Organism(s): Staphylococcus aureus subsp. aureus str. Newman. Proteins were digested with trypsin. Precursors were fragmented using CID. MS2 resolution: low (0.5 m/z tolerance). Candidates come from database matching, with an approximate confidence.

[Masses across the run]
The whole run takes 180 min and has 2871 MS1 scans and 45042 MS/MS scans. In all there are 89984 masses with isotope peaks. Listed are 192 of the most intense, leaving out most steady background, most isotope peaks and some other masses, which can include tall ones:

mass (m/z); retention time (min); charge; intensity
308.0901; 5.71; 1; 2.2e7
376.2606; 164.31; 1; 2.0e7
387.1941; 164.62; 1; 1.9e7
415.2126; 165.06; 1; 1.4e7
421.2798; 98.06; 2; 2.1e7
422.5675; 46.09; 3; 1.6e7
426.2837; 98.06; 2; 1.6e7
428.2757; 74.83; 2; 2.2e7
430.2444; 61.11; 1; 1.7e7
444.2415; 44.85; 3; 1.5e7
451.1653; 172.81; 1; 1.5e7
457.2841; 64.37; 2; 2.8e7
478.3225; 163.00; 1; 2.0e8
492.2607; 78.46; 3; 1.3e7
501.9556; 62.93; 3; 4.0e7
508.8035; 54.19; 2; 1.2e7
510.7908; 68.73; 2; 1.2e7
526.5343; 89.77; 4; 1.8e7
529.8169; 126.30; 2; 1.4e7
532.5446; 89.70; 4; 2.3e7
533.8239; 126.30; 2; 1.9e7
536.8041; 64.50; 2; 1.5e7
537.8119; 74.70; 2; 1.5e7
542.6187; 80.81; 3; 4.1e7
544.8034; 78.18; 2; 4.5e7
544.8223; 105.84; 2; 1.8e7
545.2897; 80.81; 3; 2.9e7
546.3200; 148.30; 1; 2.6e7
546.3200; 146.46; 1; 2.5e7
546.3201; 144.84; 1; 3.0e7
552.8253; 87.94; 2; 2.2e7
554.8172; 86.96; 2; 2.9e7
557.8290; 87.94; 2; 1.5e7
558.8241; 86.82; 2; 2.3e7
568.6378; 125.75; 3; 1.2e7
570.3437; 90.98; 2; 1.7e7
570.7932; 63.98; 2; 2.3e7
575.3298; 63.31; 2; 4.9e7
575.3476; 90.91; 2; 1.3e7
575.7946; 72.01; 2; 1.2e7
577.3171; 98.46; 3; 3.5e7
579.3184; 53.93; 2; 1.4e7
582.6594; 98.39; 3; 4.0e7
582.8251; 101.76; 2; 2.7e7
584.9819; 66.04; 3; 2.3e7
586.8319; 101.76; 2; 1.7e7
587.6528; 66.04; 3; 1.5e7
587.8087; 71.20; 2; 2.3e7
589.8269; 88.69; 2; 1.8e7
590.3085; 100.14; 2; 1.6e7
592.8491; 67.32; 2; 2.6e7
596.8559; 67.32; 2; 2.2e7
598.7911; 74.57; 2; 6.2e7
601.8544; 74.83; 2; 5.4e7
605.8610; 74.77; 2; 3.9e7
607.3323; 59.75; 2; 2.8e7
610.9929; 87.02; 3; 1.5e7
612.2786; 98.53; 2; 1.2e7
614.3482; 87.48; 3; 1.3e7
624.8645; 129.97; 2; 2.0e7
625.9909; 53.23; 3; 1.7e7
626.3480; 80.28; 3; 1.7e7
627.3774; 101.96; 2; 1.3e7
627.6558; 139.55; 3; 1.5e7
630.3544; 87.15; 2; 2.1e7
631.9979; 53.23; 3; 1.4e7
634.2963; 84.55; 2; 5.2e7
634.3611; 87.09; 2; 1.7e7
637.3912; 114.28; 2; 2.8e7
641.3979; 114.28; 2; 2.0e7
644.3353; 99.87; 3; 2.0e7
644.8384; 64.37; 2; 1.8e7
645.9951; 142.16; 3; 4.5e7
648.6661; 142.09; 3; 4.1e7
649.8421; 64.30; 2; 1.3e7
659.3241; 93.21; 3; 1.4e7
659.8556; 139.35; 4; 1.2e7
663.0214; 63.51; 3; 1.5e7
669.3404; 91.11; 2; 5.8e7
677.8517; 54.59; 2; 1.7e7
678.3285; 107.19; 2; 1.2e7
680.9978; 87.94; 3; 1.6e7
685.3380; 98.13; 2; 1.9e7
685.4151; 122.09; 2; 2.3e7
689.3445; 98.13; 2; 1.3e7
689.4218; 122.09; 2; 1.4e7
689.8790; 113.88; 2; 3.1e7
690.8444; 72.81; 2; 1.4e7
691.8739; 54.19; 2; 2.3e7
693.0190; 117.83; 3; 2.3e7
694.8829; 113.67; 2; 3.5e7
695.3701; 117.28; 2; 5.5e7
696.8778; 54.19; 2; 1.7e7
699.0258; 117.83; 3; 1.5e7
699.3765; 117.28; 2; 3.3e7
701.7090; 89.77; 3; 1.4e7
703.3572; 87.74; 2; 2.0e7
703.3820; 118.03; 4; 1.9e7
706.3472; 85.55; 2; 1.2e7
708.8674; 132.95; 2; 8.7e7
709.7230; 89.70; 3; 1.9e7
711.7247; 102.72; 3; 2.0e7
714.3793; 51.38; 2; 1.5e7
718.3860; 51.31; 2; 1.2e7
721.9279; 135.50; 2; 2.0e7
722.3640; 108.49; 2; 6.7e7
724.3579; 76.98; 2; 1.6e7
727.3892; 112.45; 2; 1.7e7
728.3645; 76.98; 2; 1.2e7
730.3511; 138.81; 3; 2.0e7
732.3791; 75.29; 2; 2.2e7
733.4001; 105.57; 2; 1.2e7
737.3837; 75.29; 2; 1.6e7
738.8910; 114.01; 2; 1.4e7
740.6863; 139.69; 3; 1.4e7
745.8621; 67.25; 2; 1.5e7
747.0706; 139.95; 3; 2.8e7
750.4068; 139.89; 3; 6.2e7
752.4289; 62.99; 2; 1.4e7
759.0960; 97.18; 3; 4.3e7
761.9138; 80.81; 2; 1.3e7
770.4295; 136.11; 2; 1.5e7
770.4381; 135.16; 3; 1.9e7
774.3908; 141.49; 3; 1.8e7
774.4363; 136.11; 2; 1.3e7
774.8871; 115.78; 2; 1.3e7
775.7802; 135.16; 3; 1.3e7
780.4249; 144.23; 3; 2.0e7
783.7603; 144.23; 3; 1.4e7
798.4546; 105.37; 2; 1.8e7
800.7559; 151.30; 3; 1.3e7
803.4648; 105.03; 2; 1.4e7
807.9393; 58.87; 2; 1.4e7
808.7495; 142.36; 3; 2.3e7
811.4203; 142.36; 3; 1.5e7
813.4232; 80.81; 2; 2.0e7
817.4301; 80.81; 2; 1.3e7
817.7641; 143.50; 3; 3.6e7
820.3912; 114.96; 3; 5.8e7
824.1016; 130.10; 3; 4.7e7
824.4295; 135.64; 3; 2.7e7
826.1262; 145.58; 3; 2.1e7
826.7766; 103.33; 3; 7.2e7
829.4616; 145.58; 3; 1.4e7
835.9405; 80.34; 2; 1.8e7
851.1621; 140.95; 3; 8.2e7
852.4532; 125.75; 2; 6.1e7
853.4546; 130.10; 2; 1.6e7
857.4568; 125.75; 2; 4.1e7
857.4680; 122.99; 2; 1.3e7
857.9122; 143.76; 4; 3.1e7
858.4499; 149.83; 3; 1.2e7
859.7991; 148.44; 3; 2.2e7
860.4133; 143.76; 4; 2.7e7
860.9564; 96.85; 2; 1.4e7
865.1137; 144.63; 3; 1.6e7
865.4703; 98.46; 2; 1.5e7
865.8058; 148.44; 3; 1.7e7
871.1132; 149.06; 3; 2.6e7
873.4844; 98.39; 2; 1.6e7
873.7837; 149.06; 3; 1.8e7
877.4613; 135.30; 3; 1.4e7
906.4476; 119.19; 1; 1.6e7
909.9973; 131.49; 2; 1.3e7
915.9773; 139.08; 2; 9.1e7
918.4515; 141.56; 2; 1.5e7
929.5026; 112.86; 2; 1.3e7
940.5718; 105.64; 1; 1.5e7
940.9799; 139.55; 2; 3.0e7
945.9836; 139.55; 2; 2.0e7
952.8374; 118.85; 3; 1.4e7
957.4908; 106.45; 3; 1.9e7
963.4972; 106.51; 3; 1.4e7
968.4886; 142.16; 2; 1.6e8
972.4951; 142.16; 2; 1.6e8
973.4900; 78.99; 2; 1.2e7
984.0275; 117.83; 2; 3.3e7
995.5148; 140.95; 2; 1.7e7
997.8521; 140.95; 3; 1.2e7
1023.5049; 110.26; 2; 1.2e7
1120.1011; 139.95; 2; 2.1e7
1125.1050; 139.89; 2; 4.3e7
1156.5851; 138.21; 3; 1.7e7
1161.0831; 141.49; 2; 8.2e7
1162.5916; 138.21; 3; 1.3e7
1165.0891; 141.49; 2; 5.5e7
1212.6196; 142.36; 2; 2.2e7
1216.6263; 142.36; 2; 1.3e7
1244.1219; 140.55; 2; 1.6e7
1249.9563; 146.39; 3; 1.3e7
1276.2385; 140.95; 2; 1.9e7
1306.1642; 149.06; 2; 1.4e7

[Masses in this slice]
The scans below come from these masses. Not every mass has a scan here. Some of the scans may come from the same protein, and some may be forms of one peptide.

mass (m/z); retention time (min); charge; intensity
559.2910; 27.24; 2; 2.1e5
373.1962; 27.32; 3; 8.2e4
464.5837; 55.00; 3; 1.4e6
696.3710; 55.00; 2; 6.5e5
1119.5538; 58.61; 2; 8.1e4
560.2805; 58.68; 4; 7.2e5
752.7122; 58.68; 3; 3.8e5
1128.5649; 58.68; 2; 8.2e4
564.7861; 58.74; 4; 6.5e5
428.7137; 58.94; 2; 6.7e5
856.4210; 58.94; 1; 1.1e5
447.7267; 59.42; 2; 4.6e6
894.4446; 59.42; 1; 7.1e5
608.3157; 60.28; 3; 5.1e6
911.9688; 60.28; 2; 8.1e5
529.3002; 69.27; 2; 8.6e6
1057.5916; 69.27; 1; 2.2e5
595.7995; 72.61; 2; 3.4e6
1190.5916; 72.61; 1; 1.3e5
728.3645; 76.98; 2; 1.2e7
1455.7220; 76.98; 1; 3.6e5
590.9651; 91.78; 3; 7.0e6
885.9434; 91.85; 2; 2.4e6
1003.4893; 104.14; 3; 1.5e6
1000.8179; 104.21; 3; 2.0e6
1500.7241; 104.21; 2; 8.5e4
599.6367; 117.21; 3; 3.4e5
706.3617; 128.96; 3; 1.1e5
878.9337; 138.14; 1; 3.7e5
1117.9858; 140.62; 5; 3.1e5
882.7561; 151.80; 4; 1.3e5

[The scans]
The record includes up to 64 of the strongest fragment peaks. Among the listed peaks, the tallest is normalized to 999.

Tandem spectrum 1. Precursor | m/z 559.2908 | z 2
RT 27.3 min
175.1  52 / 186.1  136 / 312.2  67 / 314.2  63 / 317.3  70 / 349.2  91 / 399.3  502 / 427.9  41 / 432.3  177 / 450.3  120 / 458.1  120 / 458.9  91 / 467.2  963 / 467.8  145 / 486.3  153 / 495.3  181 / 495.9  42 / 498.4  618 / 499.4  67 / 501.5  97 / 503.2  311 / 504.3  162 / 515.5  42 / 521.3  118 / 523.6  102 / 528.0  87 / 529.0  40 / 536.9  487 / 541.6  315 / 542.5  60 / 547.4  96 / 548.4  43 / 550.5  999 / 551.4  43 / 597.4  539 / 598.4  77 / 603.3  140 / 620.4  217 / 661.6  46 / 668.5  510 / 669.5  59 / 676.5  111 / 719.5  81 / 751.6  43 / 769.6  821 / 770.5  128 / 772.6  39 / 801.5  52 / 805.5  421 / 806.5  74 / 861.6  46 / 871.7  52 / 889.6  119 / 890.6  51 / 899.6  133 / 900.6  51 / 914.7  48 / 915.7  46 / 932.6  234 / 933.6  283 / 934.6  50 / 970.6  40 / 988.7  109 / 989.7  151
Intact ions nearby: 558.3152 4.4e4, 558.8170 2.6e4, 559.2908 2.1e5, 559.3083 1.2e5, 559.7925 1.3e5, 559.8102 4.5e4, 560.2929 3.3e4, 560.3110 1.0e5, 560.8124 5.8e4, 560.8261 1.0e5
Peptide call: [Carbamidomethyl]-AGYTAVVSHR
Assignment confidence: strong, 85%
Other candidates: none of these, very weak, 15%
Explained peaks:
ion	m/z
y1	175.1
b2	186.1
y2	312.2
b3	349.2
y3	399.3
b4-H2O	432.3
b4	450.3
y8²⁺	467.2
y9-H2O²⁺	486.3
y9²⁺	495.3
y4	498.4
y4+i	499.4
b5-H2O	503.2
b5	521.3
precursor-H2O²⁺	550.5
y5	597.4
y5+i	598.4
b6	620.4
y6	668.5
y6+i	669.5
b7	719.5
y7-H2O	751.6
y7	769.6
y7+i	770.5
b8	806.5
y8	932.6
y9	989.7

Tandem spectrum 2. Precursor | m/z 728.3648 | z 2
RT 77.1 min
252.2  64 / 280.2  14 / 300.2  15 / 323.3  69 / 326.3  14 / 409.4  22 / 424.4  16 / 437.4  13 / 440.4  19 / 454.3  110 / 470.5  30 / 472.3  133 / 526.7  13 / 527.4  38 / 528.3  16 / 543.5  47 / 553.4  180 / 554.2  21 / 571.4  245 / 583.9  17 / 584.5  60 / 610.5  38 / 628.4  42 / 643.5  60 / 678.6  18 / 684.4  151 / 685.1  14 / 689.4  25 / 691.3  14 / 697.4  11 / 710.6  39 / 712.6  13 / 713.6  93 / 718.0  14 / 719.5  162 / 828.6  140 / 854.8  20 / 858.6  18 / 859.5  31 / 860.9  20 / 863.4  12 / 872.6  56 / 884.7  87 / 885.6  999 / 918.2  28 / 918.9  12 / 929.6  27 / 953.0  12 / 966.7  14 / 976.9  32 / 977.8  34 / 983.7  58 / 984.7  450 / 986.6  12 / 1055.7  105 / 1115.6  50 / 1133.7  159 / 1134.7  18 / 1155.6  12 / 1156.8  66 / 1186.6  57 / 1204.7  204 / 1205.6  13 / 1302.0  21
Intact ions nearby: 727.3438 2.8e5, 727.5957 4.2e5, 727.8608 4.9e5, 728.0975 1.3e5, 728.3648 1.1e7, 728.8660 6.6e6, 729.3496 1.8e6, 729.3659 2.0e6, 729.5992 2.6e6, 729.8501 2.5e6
Peptide call: GLETAVGDEGGFAPK[Label:13C(6)15N(2)]
Assignment confidence: very strong, 99%
Other candidates: n/a
Explained peaks:
ion	m/z
y2	252.2
y3	323.3
b5-H2O	454.3
y4	470.5
b5	472.3
y5	527.4
y5+i	528.3
a6	543.5
b6-H2O	553.4
b6	571.4
y6	584.5
b7-H2O	610.5
b7	628.4
y13²⁺	643.5
y7	713.6
precursor-H2O²⁺	719.5
y8	828.6
b9	872.6
y9	885.6
b10	929.6
y10	984.7
y11	1055.7
b12-H2O	1115.6
b12	1133.7
b12+i	1134.7
y12	1156.8
b13-H2O	1186.6
b13	1204.7
b13+i	1205.6

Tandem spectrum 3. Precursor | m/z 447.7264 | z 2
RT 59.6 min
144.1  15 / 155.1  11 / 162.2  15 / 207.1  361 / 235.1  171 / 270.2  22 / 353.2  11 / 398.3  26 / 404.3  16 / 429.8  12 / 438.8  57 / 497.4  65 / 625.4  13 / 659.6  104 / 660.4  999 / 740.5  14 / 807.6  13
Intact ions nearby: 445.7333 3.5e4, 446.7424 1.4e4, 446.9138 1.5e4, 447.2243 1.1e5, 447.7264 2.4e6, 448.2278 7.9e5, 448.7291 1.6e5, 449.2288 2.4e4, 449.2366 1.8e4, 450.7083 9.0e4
Peptide call: SFYNLDK[Label:13C(6)15N(2)]
Assignment confidence: very strong, 99%
Other candidates: n/a
Explained peaks:
ion	m/z
a2	207.1
b2	235.1
y2	270.2
b3	398.3
precursor-H2O²⁺	438.8
y4	497.4
b5	625.4
y5	660.4
b6	740.5

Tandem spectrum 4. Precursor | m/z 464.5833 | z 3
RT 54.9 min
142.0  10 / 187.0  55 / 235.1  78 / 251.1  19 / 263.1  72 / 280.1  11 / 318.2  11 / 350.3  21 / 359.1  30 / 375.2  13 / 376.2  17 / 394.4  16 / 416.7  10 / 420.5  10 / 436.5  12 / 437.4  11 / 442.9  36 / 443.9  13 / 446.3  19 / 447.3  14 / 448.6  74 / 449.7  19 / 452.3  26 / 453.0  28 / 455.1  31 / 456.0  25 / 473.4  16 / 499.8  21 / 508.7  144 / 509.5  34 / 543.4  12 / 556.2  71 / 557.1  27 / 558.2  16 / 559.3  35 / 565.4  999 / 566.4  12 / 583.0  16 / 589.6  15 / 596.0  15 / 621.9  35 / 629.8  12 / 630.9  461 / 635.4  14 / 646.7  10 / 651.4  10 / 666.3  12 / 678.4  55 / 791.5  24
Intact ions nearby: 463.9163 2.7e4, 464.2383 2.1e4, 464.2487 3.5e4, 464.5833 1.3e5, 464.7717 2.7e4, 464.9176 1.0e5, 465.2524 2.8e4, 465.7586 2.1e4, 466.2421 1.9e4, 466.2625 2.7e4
Peptide call: MMIALDGTPNK[Label:13C(6)15N(2)]GK[Label:13C(6)15N(2)]
Assignment confidence: very strong, 99%
Other candidates: n/a
Explained peaks:
ion	m/z
a2	235.1
b2	263.1
y7-H2O²⁺	350.3
y10-H2O²⁺	499.8
y10²⁺	508.7
y5	559.3
y11²⁺	565.4
y12-H2O²⁺	621.9
y12²⁺	630.9

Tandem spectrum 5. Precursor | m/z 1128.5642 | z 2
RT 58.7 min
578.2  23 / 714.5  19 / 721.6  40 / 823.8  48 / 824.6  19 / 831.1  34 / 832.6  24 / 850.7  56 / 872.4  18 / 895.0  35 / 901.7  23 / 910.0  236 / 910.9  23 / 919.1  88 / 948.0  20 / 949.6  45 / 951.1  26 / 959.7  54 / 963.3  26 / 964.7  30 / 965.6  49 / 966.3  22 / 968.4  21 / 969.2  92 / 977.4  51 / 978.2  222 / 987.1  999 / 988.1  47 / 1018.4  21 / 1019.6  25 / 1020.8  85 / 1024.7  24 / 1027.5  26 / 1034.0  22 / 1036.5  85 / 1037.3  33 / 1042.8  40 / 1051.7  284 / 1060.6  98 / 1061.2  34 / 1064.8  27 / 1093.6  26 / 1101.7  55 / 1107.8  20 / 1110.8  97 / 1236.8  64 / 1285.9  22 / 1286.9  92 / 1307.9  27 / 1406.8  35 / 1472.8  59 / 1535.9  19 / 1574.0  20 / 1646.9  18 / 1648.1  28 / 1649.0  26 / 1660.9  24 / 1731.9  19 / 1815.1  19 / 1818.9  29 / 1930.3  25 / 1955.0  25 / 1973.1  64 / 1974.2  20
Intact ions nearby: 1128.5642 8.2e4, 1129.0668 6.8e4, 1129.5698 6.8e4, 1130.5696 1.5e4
Peptide call: ALVPSGASTGEHEAVELR[Label:13C(6)15N(4)]DGDK[Label:13C(6)15N(2)]
Assignment confidence: very strong, 99%
Other candidates: n/a
Explained peaks:
ion	m/z
y6	721.6
y15²⁺	831.1
y7-H2O	832.6
y7	850.7
y17²⁺	895.0
y8	949.6
y19-H2O²⁺	978.2
y19²⁺	987.1
y9	1020.8
y20²⁺	1036.5
b21²⁺	1051.7
b12	1107.8
b13	1236.8
y11	1286.9
b14	1307.9
b15	1406.8
y13	1472.8
b16	1535.9
b17	1649.0
y15	1660.9
b18	1815.1
y19-H2O	1955.0
y19	1973.1
y19+i	1974.2

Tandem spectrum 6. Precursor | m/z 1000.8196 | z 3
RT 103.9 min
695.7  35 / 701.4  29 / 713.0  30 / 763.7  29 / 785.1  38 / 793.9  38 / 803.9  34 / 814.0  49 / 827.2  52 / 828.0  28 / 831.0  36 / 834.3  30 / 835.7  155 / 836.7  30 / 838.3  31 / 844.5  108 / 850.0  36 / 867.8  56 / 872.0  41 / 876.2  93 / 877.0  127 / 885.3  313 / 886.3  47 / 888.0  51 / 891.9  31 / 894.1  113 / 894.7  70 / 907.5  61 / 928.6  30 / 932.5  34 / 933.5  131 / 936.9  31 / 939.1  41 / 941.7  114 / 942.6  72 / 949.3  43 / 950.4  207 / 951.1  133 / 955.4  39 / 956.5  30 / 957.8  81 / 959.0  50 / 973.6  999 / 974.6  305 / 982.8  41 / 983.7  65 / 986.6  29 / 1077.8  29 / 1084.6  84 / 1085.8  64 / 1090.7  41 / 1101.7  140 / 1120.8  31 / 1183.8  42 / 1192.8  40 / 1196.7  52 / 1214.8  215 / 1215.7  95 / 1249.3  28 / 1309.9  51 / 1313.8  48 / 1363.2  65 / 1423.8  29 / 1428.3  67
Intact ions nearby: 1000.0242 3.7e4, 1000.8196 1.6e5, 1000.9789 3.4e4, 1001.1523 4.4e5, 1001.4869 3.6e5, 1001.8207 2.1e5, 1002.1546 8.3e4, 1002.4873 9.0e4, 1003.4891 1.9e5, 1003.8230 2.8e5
Peptide call: NNAGTGHAALC[Carbamidomethyl]ELNYTVLQPDGSIDIEK
Assignment confidence: very strong, 99%
Other candidates: n/a
Explained peaks:
ion	m/z
b16-H2O²⁺	835.7
b16²⁺	844.5
y8 or y24-H2O³⁺	876.2
b17-H2O²⁺	885.3
b17²⁺ or y16-H2O²⁺	894.1
b10	907.5
b18-H2O²⁺	941.7
b18²⁺	950.4
y9	973.6
y9+i	974.6
y10-NH3	1084.6
y10-NH3+i	1085.8
y10	1101.7
b21²⁺	1120.8
b23²⁺	1192.8
y11	1214.8
y11+i	1215.7
b24²⁺	1249.3
b26²⁺	1363.2
b14	1423.8

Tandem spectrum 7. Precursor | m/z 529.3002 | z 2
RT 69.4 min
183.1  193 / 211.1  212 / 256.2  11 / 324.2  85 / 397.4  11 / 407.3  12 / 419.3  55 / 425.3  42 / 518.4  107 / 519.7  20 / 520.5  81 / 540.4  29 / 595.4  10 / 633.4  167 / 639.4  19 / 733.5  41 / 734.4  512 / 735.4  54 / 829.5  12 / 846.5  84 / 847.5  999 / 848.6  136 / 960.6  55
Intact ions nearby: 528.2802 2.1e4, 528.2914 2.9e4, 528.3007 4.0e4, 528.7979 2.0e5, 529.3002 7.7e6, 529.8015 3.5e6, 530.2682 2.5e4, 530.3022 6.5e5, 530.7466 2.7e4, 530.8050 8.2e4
Peptide call: PIITDVYAR[Label:13C(6)15N(4)]
Assignment confidence: very strong, 99%
Other candidates: n/a
Explained peaks:
ion	m/z
a2	183.1
b2	211.1
y2	256.2
b3	324.2
b4-H2O	407.3
y3	419.3
b4	425.3
y4	518.4
precursor-H2O²⁺	520.5
b5	540.4
y5	633.4
b6	639.4
y6	734.4
y6+i	735.4
y7-H2O	829.5
y7	847.5
y7+i	848.6
y8	960.6

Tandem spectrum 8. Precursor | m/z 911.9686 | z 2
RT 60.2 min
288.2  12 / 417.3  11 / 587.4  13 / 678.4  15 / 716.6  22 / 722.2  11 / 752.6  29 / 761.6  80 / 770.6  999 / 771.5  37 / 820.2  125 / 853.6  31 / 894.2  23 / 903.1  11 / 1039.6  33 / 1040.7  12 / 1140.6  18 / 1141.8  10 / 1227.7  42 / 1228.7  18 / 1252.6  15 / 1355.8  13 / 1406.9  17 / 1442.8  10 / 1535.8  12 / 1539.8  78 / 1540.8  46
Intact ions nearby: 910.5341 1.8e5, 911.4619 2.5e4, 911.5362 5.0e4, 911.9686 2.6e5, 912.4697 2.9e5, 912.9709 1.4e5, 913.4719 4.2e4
Relative to scan 5, this peptide measures about 433.19 Da lighter. Recurring here: that scan's b16. Moved by the same mass: scan 5's y6 to 288.2 (y2 here), y7 to 417.3 (y3 here), y9 to 587.4 (y5 here), y11 to 853.6 (y7 here), y13 to 1039.6 (y9 here).
Peptide call: ALVPSGASTGEHEAVELR
Assignment confidence: very strong, 99%
Other candidates: n/a
Explained peaks:
ion	m/z
y2	288.2
y3	417.3
y5	587.4
y6	716.6
y15-H2O²⁺	761.6
y15²⁺	770.6
y16²⁺	820.2
y7	853.6
y9	1039.6
y9+i	1040.7
y11	1227.7
y11+i	1228.7
b16	1535.8
y15	1539.8
y15+i	1540.8

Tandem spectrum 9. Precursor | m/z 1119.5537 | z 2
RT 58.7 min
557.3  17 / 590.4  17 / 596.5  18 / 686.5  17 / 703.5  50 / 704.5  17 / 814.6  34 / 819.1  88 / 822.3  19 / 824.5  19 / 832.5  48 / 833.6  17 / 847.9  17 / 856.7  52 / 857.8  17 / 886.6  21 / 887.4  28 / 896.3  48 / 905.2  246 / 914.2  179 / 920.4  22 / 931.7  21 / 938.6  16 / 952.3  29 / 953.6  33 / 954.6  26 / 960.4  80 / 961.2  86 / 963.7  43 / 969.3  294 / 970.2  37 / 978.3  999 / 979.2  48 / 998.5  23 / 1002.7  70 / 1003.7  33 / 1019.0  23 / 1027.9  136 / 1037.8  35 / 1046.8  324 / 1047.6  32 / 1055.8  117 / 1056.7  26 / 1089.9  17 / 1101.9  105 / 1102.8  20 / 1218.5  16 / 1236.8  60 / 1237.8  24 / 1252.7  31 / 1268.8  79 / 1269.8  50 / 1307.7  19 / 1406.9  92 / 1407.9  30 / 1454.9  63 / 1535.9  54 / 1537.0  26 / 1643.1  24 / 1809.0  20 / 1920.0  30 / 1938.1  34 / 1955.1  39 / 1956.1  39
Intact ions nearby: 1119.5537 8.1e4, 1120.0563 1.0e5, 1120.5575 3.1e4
Compared with scan 8, the neutral mass is about 415.17 Da heavier. Recurring here: scan 8's b16. Moved by the same mass: scan 8's y2 to 703.5 (y6 here), y3 to 832.5 (y7 here), y5 to 1002.7 (y9 here), y7 to 1268.8 (y11 here), y9 to 1454.9 (y13 here).
Peptide call: ALVPSGASTGEHEAVELRDGDK
Assignment confidence: very strong, 99%
Other candidates: n/a
Explained peaks:
ion	m/z
y5	590.4
b7	596.5
y6-NH3	686.5
y6	703.5
y6+i	704.5
y7-H2O	814.6
y7	832.5
y7+i	833.6
y8	931.7
b11-NH3	953.6
y19-H2O²⁺	969.3
y19²⁺	978.3
y9	1002.7
y9+i	1003.7
y20²⁺	1027.9
b21²⁺	1046.8
b13	1236.8
b13+i	1237.8
y11	1268.8
y11+i	1269.8
b14	1307.7
b15	1406.9
b15+i	1407.9
y13	1454.9
b16	1535.9
b16+i	1537.0
b19	1920.0
y19-NH3	1938.1
y19	1955.1
y19+i	1956.1

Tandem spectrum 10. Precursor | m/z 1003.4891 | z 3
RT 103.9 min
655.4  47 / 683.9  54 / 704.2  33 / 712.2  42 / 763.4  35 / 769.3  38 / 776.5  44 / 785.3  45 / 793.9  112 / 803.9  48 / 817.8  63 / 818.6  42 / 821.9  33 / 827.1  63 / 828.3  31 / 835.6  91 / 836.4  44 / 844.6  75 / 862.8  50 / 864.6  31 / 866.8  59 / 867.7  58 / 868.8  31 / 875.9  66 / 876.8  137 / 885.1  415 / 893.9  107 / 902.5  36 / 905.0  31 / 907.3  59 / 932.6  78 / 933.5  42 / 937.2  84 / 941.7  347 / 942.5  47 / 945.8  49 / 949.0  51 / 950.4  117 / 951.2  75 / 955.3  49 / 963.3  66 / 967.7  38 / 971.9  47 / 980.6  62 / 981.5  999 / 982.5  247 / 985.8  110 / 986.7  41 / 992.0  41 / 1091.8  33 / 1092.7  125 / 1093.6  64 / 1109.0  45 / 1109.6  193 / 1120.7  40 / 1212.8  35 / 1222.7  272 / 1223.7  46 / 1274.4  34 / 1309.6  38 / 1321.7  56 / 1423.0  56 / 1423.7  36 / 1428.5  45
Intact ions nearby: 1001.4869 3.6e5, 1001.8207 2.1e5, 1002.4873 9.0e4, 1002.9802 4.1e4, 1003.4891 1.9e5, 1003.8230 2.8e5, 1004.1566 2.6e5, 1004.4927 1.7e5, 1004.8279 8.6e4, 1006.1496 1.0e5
Relative to scan 6, the neutral mass is about 8.01 Da heavier. Shared peaks include that scan's b18²⁺. Shifted by that mass: that scan's y9 to 981.5, y10 to 1109.6, y11 to 1222.7.
Peptide call: NNAGTGHAALC[Carbamidomethyl]ELNYTVLQPDGSIDIEK[Label:13C(6)15N(2)]
Assignment confidence: strong, 90%
Other candidates: n/a
Explained peaks:
ion	m/z
b15²⁺ or y14²⁺	793.9
b16-H2O²⁺	835.6
y24³⁺ or b17-H2O²⁺	885.1
b17²⁺	893.9
b18-H2O²⁺	941.7
b18²⁺	950.4
y9	981.5
y9+i	982.5
y10	1109.6
y11	1222.7
y11+i	1223.7
b13	1309.6
y12	1321.7

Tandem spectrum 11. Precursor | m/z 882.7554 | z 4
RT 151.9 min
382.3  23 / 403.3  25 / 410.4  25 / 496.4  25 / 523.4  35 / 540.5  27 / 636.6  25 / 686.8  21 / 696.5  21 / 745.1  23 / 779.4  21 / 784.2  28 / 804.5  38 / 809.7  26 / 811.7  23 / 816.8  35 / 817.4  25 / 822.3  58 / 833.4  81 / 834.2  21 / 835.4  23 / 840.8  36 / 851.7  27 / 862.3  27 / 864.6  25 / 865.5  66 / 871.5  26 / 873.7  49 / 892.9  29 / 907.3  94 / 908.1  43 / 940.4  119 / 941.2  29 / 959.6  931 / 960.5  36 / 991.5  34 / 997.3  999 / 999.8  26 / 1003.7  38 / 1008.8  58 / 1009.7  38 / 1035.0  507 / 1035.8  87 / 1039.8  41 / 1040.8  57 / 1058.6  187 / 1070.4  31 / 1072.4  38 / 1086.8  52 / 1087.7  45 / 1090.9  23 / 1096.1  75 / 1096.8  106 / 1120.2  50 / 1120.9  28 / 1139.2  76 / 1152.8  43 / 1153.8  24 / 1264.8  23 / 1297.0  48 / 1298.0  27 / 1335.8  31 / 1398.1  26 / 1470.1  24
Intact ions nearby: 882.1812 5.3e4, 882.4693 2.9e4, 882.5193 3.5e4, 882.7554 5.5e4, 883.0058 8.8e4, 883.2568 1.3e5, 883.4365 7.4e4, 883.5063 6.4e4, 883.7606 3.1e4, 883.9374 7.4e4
Peptide call: LGANAILGVSIAVAR[Label:13C(6)15N(4)]AAADLLGQPLYK[Label:13C(6)15N(2)]YLGGFNGK[Label:13C(6)15N(2)]
Assignment confidence: strong, 90%
Other candidates: n/a
Explained peaks:
ion	m/z
b6	540.5
y26³⁺	907.3
y27³⁺	940.4
y28³⁺	959.6
y29³⁺	997.3
y30³⁺	1035.0
y31³⁺	1058.6
y32³⁺	1096.8

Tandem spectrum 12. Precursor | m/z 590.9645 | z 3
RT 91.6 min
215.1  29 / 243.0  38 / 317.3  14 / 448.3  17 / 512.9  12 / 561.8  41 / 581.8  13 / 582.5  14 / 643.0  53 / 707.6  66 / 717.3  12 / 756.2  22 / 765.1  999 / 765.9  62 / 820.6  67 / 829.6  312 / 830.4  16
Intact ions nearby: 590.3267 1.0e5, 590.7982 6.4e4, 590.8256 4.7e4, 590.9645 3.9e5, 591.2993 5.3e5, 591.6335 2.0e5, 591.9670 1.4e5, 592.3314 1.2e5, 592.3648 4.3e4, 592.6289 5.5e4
Peptide call: IEDELFETAKYDGIK
Assignment confidence: very strong, 99%
Other candidates: n/a
Explained peaks:
ion	m/z
a2	215.1
b2	243.0
y11²⁺	643.0
y12²⁺	707.6
y13²⁺	765.1
y14-H2O²⁺	820.6
y14²⁺	829.6

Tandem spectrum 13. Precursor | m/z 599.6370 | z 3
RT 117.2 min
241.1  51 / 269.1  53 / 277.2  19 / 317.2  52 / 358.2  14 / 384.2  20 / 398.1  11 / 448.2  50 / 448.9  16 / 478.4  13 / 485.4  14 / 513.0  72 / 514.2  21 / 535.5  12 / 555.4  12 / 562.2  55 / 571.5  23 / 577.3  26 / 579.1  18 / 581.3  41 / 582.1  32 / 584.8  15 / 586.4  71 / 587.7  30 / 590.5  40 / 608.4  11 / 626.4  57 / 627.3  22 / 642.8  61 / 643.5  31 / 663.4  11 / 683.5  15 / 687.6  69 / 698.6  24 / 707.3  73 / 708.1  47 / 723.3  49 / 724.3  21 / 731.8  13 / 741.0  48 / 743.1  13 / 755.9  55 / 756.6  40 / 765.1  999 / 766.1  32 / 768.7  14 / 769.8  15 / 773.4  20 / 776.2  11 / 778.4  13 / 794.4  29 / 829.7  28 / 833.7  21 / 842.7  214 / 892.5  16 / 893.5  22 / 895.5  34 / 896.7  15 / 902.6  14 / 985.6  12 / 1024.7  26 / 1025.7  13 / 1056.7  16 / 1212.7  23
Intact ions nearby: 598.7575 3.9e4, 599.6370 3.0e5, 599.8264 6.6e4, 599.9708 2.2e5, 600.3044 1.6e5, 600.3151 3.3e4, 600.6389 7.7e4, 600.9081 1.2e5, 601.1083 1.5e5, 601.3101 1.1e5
Relative to scan 12, this peptide measures about 26.02 Da heavier. The peaks in common include that scan's y11²⁺, y12²⁺ and y13²⁺. Shifted by that mass: scan 12's b2 to 269.1.
Peptide call: [Delta:H(2)C(2)]-IEDELFETAKYDGIK
Assignment confidence: moderate, 80%
Other candidates: none of these, very weak, 20%
Explained peaks:
ion	m/z
a2	241.1
b2	269.1
y3	317.2
y8²⁺	448.2
y10²⁺	586.4
b5	626.4
b5+i	627.3
y11²⁺	642.8
y12²⁺	707.3
y6	723.3
y6+i	724.3
b12²⁺	741.0
y13-H2O²⁺	755.9
y13²⁺	765.1
b6	773.4
y7	794.4
y8	895.5
y8+i	896.7

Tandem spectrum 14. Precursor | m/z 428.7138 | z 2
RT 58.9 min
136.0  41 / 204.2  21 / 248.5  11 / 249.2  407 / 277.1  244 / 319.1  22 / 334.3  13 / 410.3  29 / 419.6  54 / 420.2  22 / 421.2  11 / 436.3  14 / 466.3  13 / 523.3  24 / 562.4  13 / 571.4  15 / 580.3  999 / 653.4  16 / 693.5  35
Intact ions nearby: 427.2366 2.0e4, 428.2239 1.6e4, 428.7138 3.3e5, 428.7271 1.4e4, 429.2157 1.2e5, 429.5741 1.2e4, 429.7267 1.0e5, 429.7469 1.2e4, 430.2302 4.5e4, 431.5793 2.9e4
Peptide call: YLGGFN[Deamidated]GK
Assignment confidence: very strong, 99%
Other candidates: n/a
Explained peaks:
ion	m/z
y2	204.2
a2	249.2
b2	277.1
y3	319.1
y5	523.3
y6	580.3
b6	653.4
y7	693.5

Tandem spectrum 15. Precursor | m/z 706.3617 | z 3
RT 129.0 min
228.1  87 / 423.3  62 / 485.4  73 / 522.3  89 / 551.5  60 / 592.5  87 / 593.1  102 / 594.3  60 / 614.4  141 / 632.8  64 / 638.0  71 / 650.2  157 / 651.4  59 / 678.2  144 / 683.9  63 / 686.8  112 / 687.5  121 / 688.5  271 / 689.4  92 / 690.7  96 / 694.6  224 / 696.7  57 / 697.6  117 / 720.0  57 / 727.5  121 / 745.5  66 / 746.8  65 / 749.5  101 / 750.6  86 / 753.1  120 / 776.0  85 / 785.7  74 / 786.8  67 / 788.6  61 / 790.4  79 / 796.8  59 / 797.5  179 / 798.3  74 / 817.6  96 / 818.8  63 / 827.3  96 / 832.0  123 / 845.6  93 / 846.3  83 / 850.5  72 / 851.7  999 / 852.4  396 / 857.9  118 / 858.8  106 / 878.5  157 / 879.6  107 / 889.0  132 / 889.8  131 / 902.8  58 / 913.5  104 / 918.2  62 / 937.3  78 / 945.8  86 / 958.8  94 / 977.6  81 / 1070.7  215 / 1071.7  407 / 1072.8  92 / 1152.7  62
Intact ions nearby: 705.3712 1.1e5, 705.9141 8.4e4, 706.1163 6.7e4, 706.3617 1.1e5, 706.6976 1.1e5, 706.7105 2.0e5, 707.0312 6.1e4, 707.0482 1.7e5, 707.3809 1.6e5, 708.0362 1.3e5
Peptide call: VNQIGTLTETFDAIEMAQK[Label:13C(6)15N(2)]
Assignment confidence: strong, 90%
Other candidates: n/a
Explained peaks:
ion	m/z
y4	485.4
y5	614.4
y12²⁺	696.7
y6	727.5
y13²⁺	753.1
b8	827.3
y15²⁺	832.0
y8	913.5
b17²⁺	918.2

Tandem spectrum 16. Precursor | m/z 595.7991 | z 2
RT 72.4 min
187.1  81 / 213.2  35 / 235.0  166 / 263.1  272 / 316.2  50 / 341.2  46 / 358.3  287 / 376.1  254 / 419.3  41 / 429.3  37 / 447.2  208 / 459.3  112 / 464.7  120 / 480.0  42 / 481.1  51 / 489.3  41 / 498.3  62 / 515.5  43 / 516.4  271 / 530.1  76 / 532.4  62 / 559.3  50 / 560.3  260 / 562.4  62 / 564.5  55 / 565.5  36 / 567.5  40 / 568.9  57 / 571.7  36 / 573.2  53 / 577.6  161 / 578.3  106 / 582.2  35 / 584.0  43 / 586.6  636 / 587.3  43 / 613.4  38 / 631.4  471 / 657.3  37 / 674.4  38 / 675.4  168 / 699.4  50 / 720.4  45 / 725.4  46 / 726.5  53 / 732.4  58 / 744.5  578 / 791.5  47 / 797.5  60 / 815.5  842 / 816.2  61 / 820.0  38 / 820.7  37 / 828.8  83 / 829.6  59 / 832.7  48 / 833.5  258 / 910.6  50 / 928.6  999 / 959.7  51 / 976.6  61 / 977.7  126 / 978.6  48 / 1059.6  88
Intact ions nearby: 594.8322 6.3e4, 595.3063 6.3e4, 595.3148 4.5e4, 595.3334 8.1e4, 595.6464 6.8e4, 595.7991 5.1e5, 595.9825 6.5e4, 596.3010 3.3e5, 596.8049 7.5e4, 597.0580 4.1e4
Peptide call: MMIALDGTPNK
Assignment confidence: very strong, 99%
Other candidates: n/a
Explained peaks:
ion	m/z
a2	235.0
b2	263.1
y6²⁺	316.2
y3-NH3	341.2
y3 or b3-H2O	358.3
b3	376.1
a4	419.3
b4-H2O	429.3
b4	447.2
y4	459.3
y9²⁺	464.7
y5-H2O	498.3
y5	516.4
b5	560.3
precursor-H2O²⁺	586.6
y6-H2O	613.4
y6	631.4
b6-H2O	657.3
b6	675.4
y7-H2O	726.5
b7	732.4
y7	744.5
y8-H2O	797.5
y8	815.5
b8	833.5
y9-H2O	910.6
y9	928.6
y10	1059.6

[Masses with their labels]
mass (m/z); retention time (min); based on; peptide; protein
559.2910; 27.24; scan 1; [Carbamidomethyl]-AGYTAVVSHR; eno
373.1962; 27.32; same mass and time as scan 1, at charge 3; [Carbamidomethyl]-AGYTAVVSHR; eno
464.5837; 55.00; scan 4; MMIALDGTPNK[Label:13C(6)15N(2)]GK[Label:13C(6)15N(2)]; eno
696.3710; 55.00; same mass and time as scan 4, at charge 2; MMIALDGTPNK[Label:13C(6)15N(2)]GK[Label:13C(6)15N(2)]; eno
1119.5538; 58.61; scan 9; ALVPSGASTGEHEAVELRDGDK; eno
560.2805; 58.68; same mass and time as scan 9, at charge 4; ALVPSGASTGEHEAVELRDGDK; eno
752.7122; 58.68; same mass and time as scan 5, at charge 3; ALVPSGASTGEHEAVELR[Label:13C(6)15N(4)]DGDK[Label:13C(6)15N(2)]; eno
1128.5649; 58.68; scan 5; ALVPSGASTGEHEAVELR[Label:13C(6)15N(4)]DGDK[Label:13C(6)15N(2)]; eno
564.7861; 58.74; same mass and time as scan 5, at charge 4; ALVPSGASTGEHEAVELR[Label:13C(6)15N(4)]DGDK[Label:13C(6)15N(2)]; eno
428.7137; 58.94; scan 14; YLGGFN[Deamidated]GK; eno
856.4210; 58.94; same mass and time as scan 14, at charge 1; YLGGFN[Deamidated]GK; eno
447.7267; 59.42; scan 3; SFYNLDK[Label:13C(6)15N(2)]; eno
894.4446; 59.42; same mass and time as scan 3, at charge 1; SFYNLDK[Label:13C(6)15N(2)]; eno
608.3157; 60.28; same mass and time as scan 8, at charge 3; ALVPSGASTGEHEAVELR; eno
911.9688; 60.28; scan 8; ALVPSGASTGEHEAVELR; eno
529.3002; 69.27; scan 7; PIITDVYAR[Label:13C(6)15N(4)]; eno
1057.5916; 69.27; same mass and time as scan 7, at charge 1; PIITDVYAR[Label:13C(6)15N(4)]; eno
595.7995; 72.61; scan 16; MMIALDGTPNK; eno
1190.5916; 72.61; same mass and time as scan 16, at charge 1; MMIALDGTPNK; eno
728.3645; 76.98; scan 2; GLETAVGDEGGFAPK[Label:13C(6)15N(2)]; eno
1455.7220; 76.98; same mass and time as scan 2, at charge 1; GLETAVGDEGGFAPK[Label:13C(6)15N(2)]; eno
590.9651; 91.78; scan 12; IEDELFETAKYDGIK; eno
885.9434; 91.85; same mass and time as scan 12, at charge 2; IEDELFETAKYDGIK; eno
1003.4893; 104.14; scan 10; NNAGTGHAALC[Carbamidomethyl]ELNYTVLQPDGSIDIEK[Label:13C(6)15N(2)]; mqo2
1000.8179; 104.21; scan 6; NNAGTGHAALC[Carbamidomethyl]ELNYTVLQPDGSIDIEK; mqo2
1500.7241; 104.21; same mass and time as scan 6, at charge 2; NNAGTGHAALC[Carbamidomethyl]ELNYTVLQPDGSIDIEK; mqo2
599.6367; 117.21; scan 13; [Delta:H(2)C(2)]-IEDELFETAKYDGIK (uncertain); eno, if the peptide is right
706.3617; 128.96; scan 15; VNQIGTLTETFDAIEMAQK[Label:13C(6)15N(2)]; eno
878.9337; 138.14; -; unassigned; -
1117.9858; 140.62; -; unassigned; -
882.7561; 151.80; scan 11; LGANAILGVSIAVAR[Label:13C(6)15N(4)]AAADLLGQPLYK[Label:13C(6)15N(2)]YLGGFNGK[Label:13C(6)15N(2)]; eno

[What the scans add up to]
- Scans 1, 2, 3, 4, 5, 7, 8, 9, 11, 12, 14, 15 and 16: 12 peptides of Enolase (eno, A6QF85). These scans cover residues 2-10, 35-56, 95-142, 199-213, 344-372 and 413-434 of its 434 residues. Scan 13 may belong here too.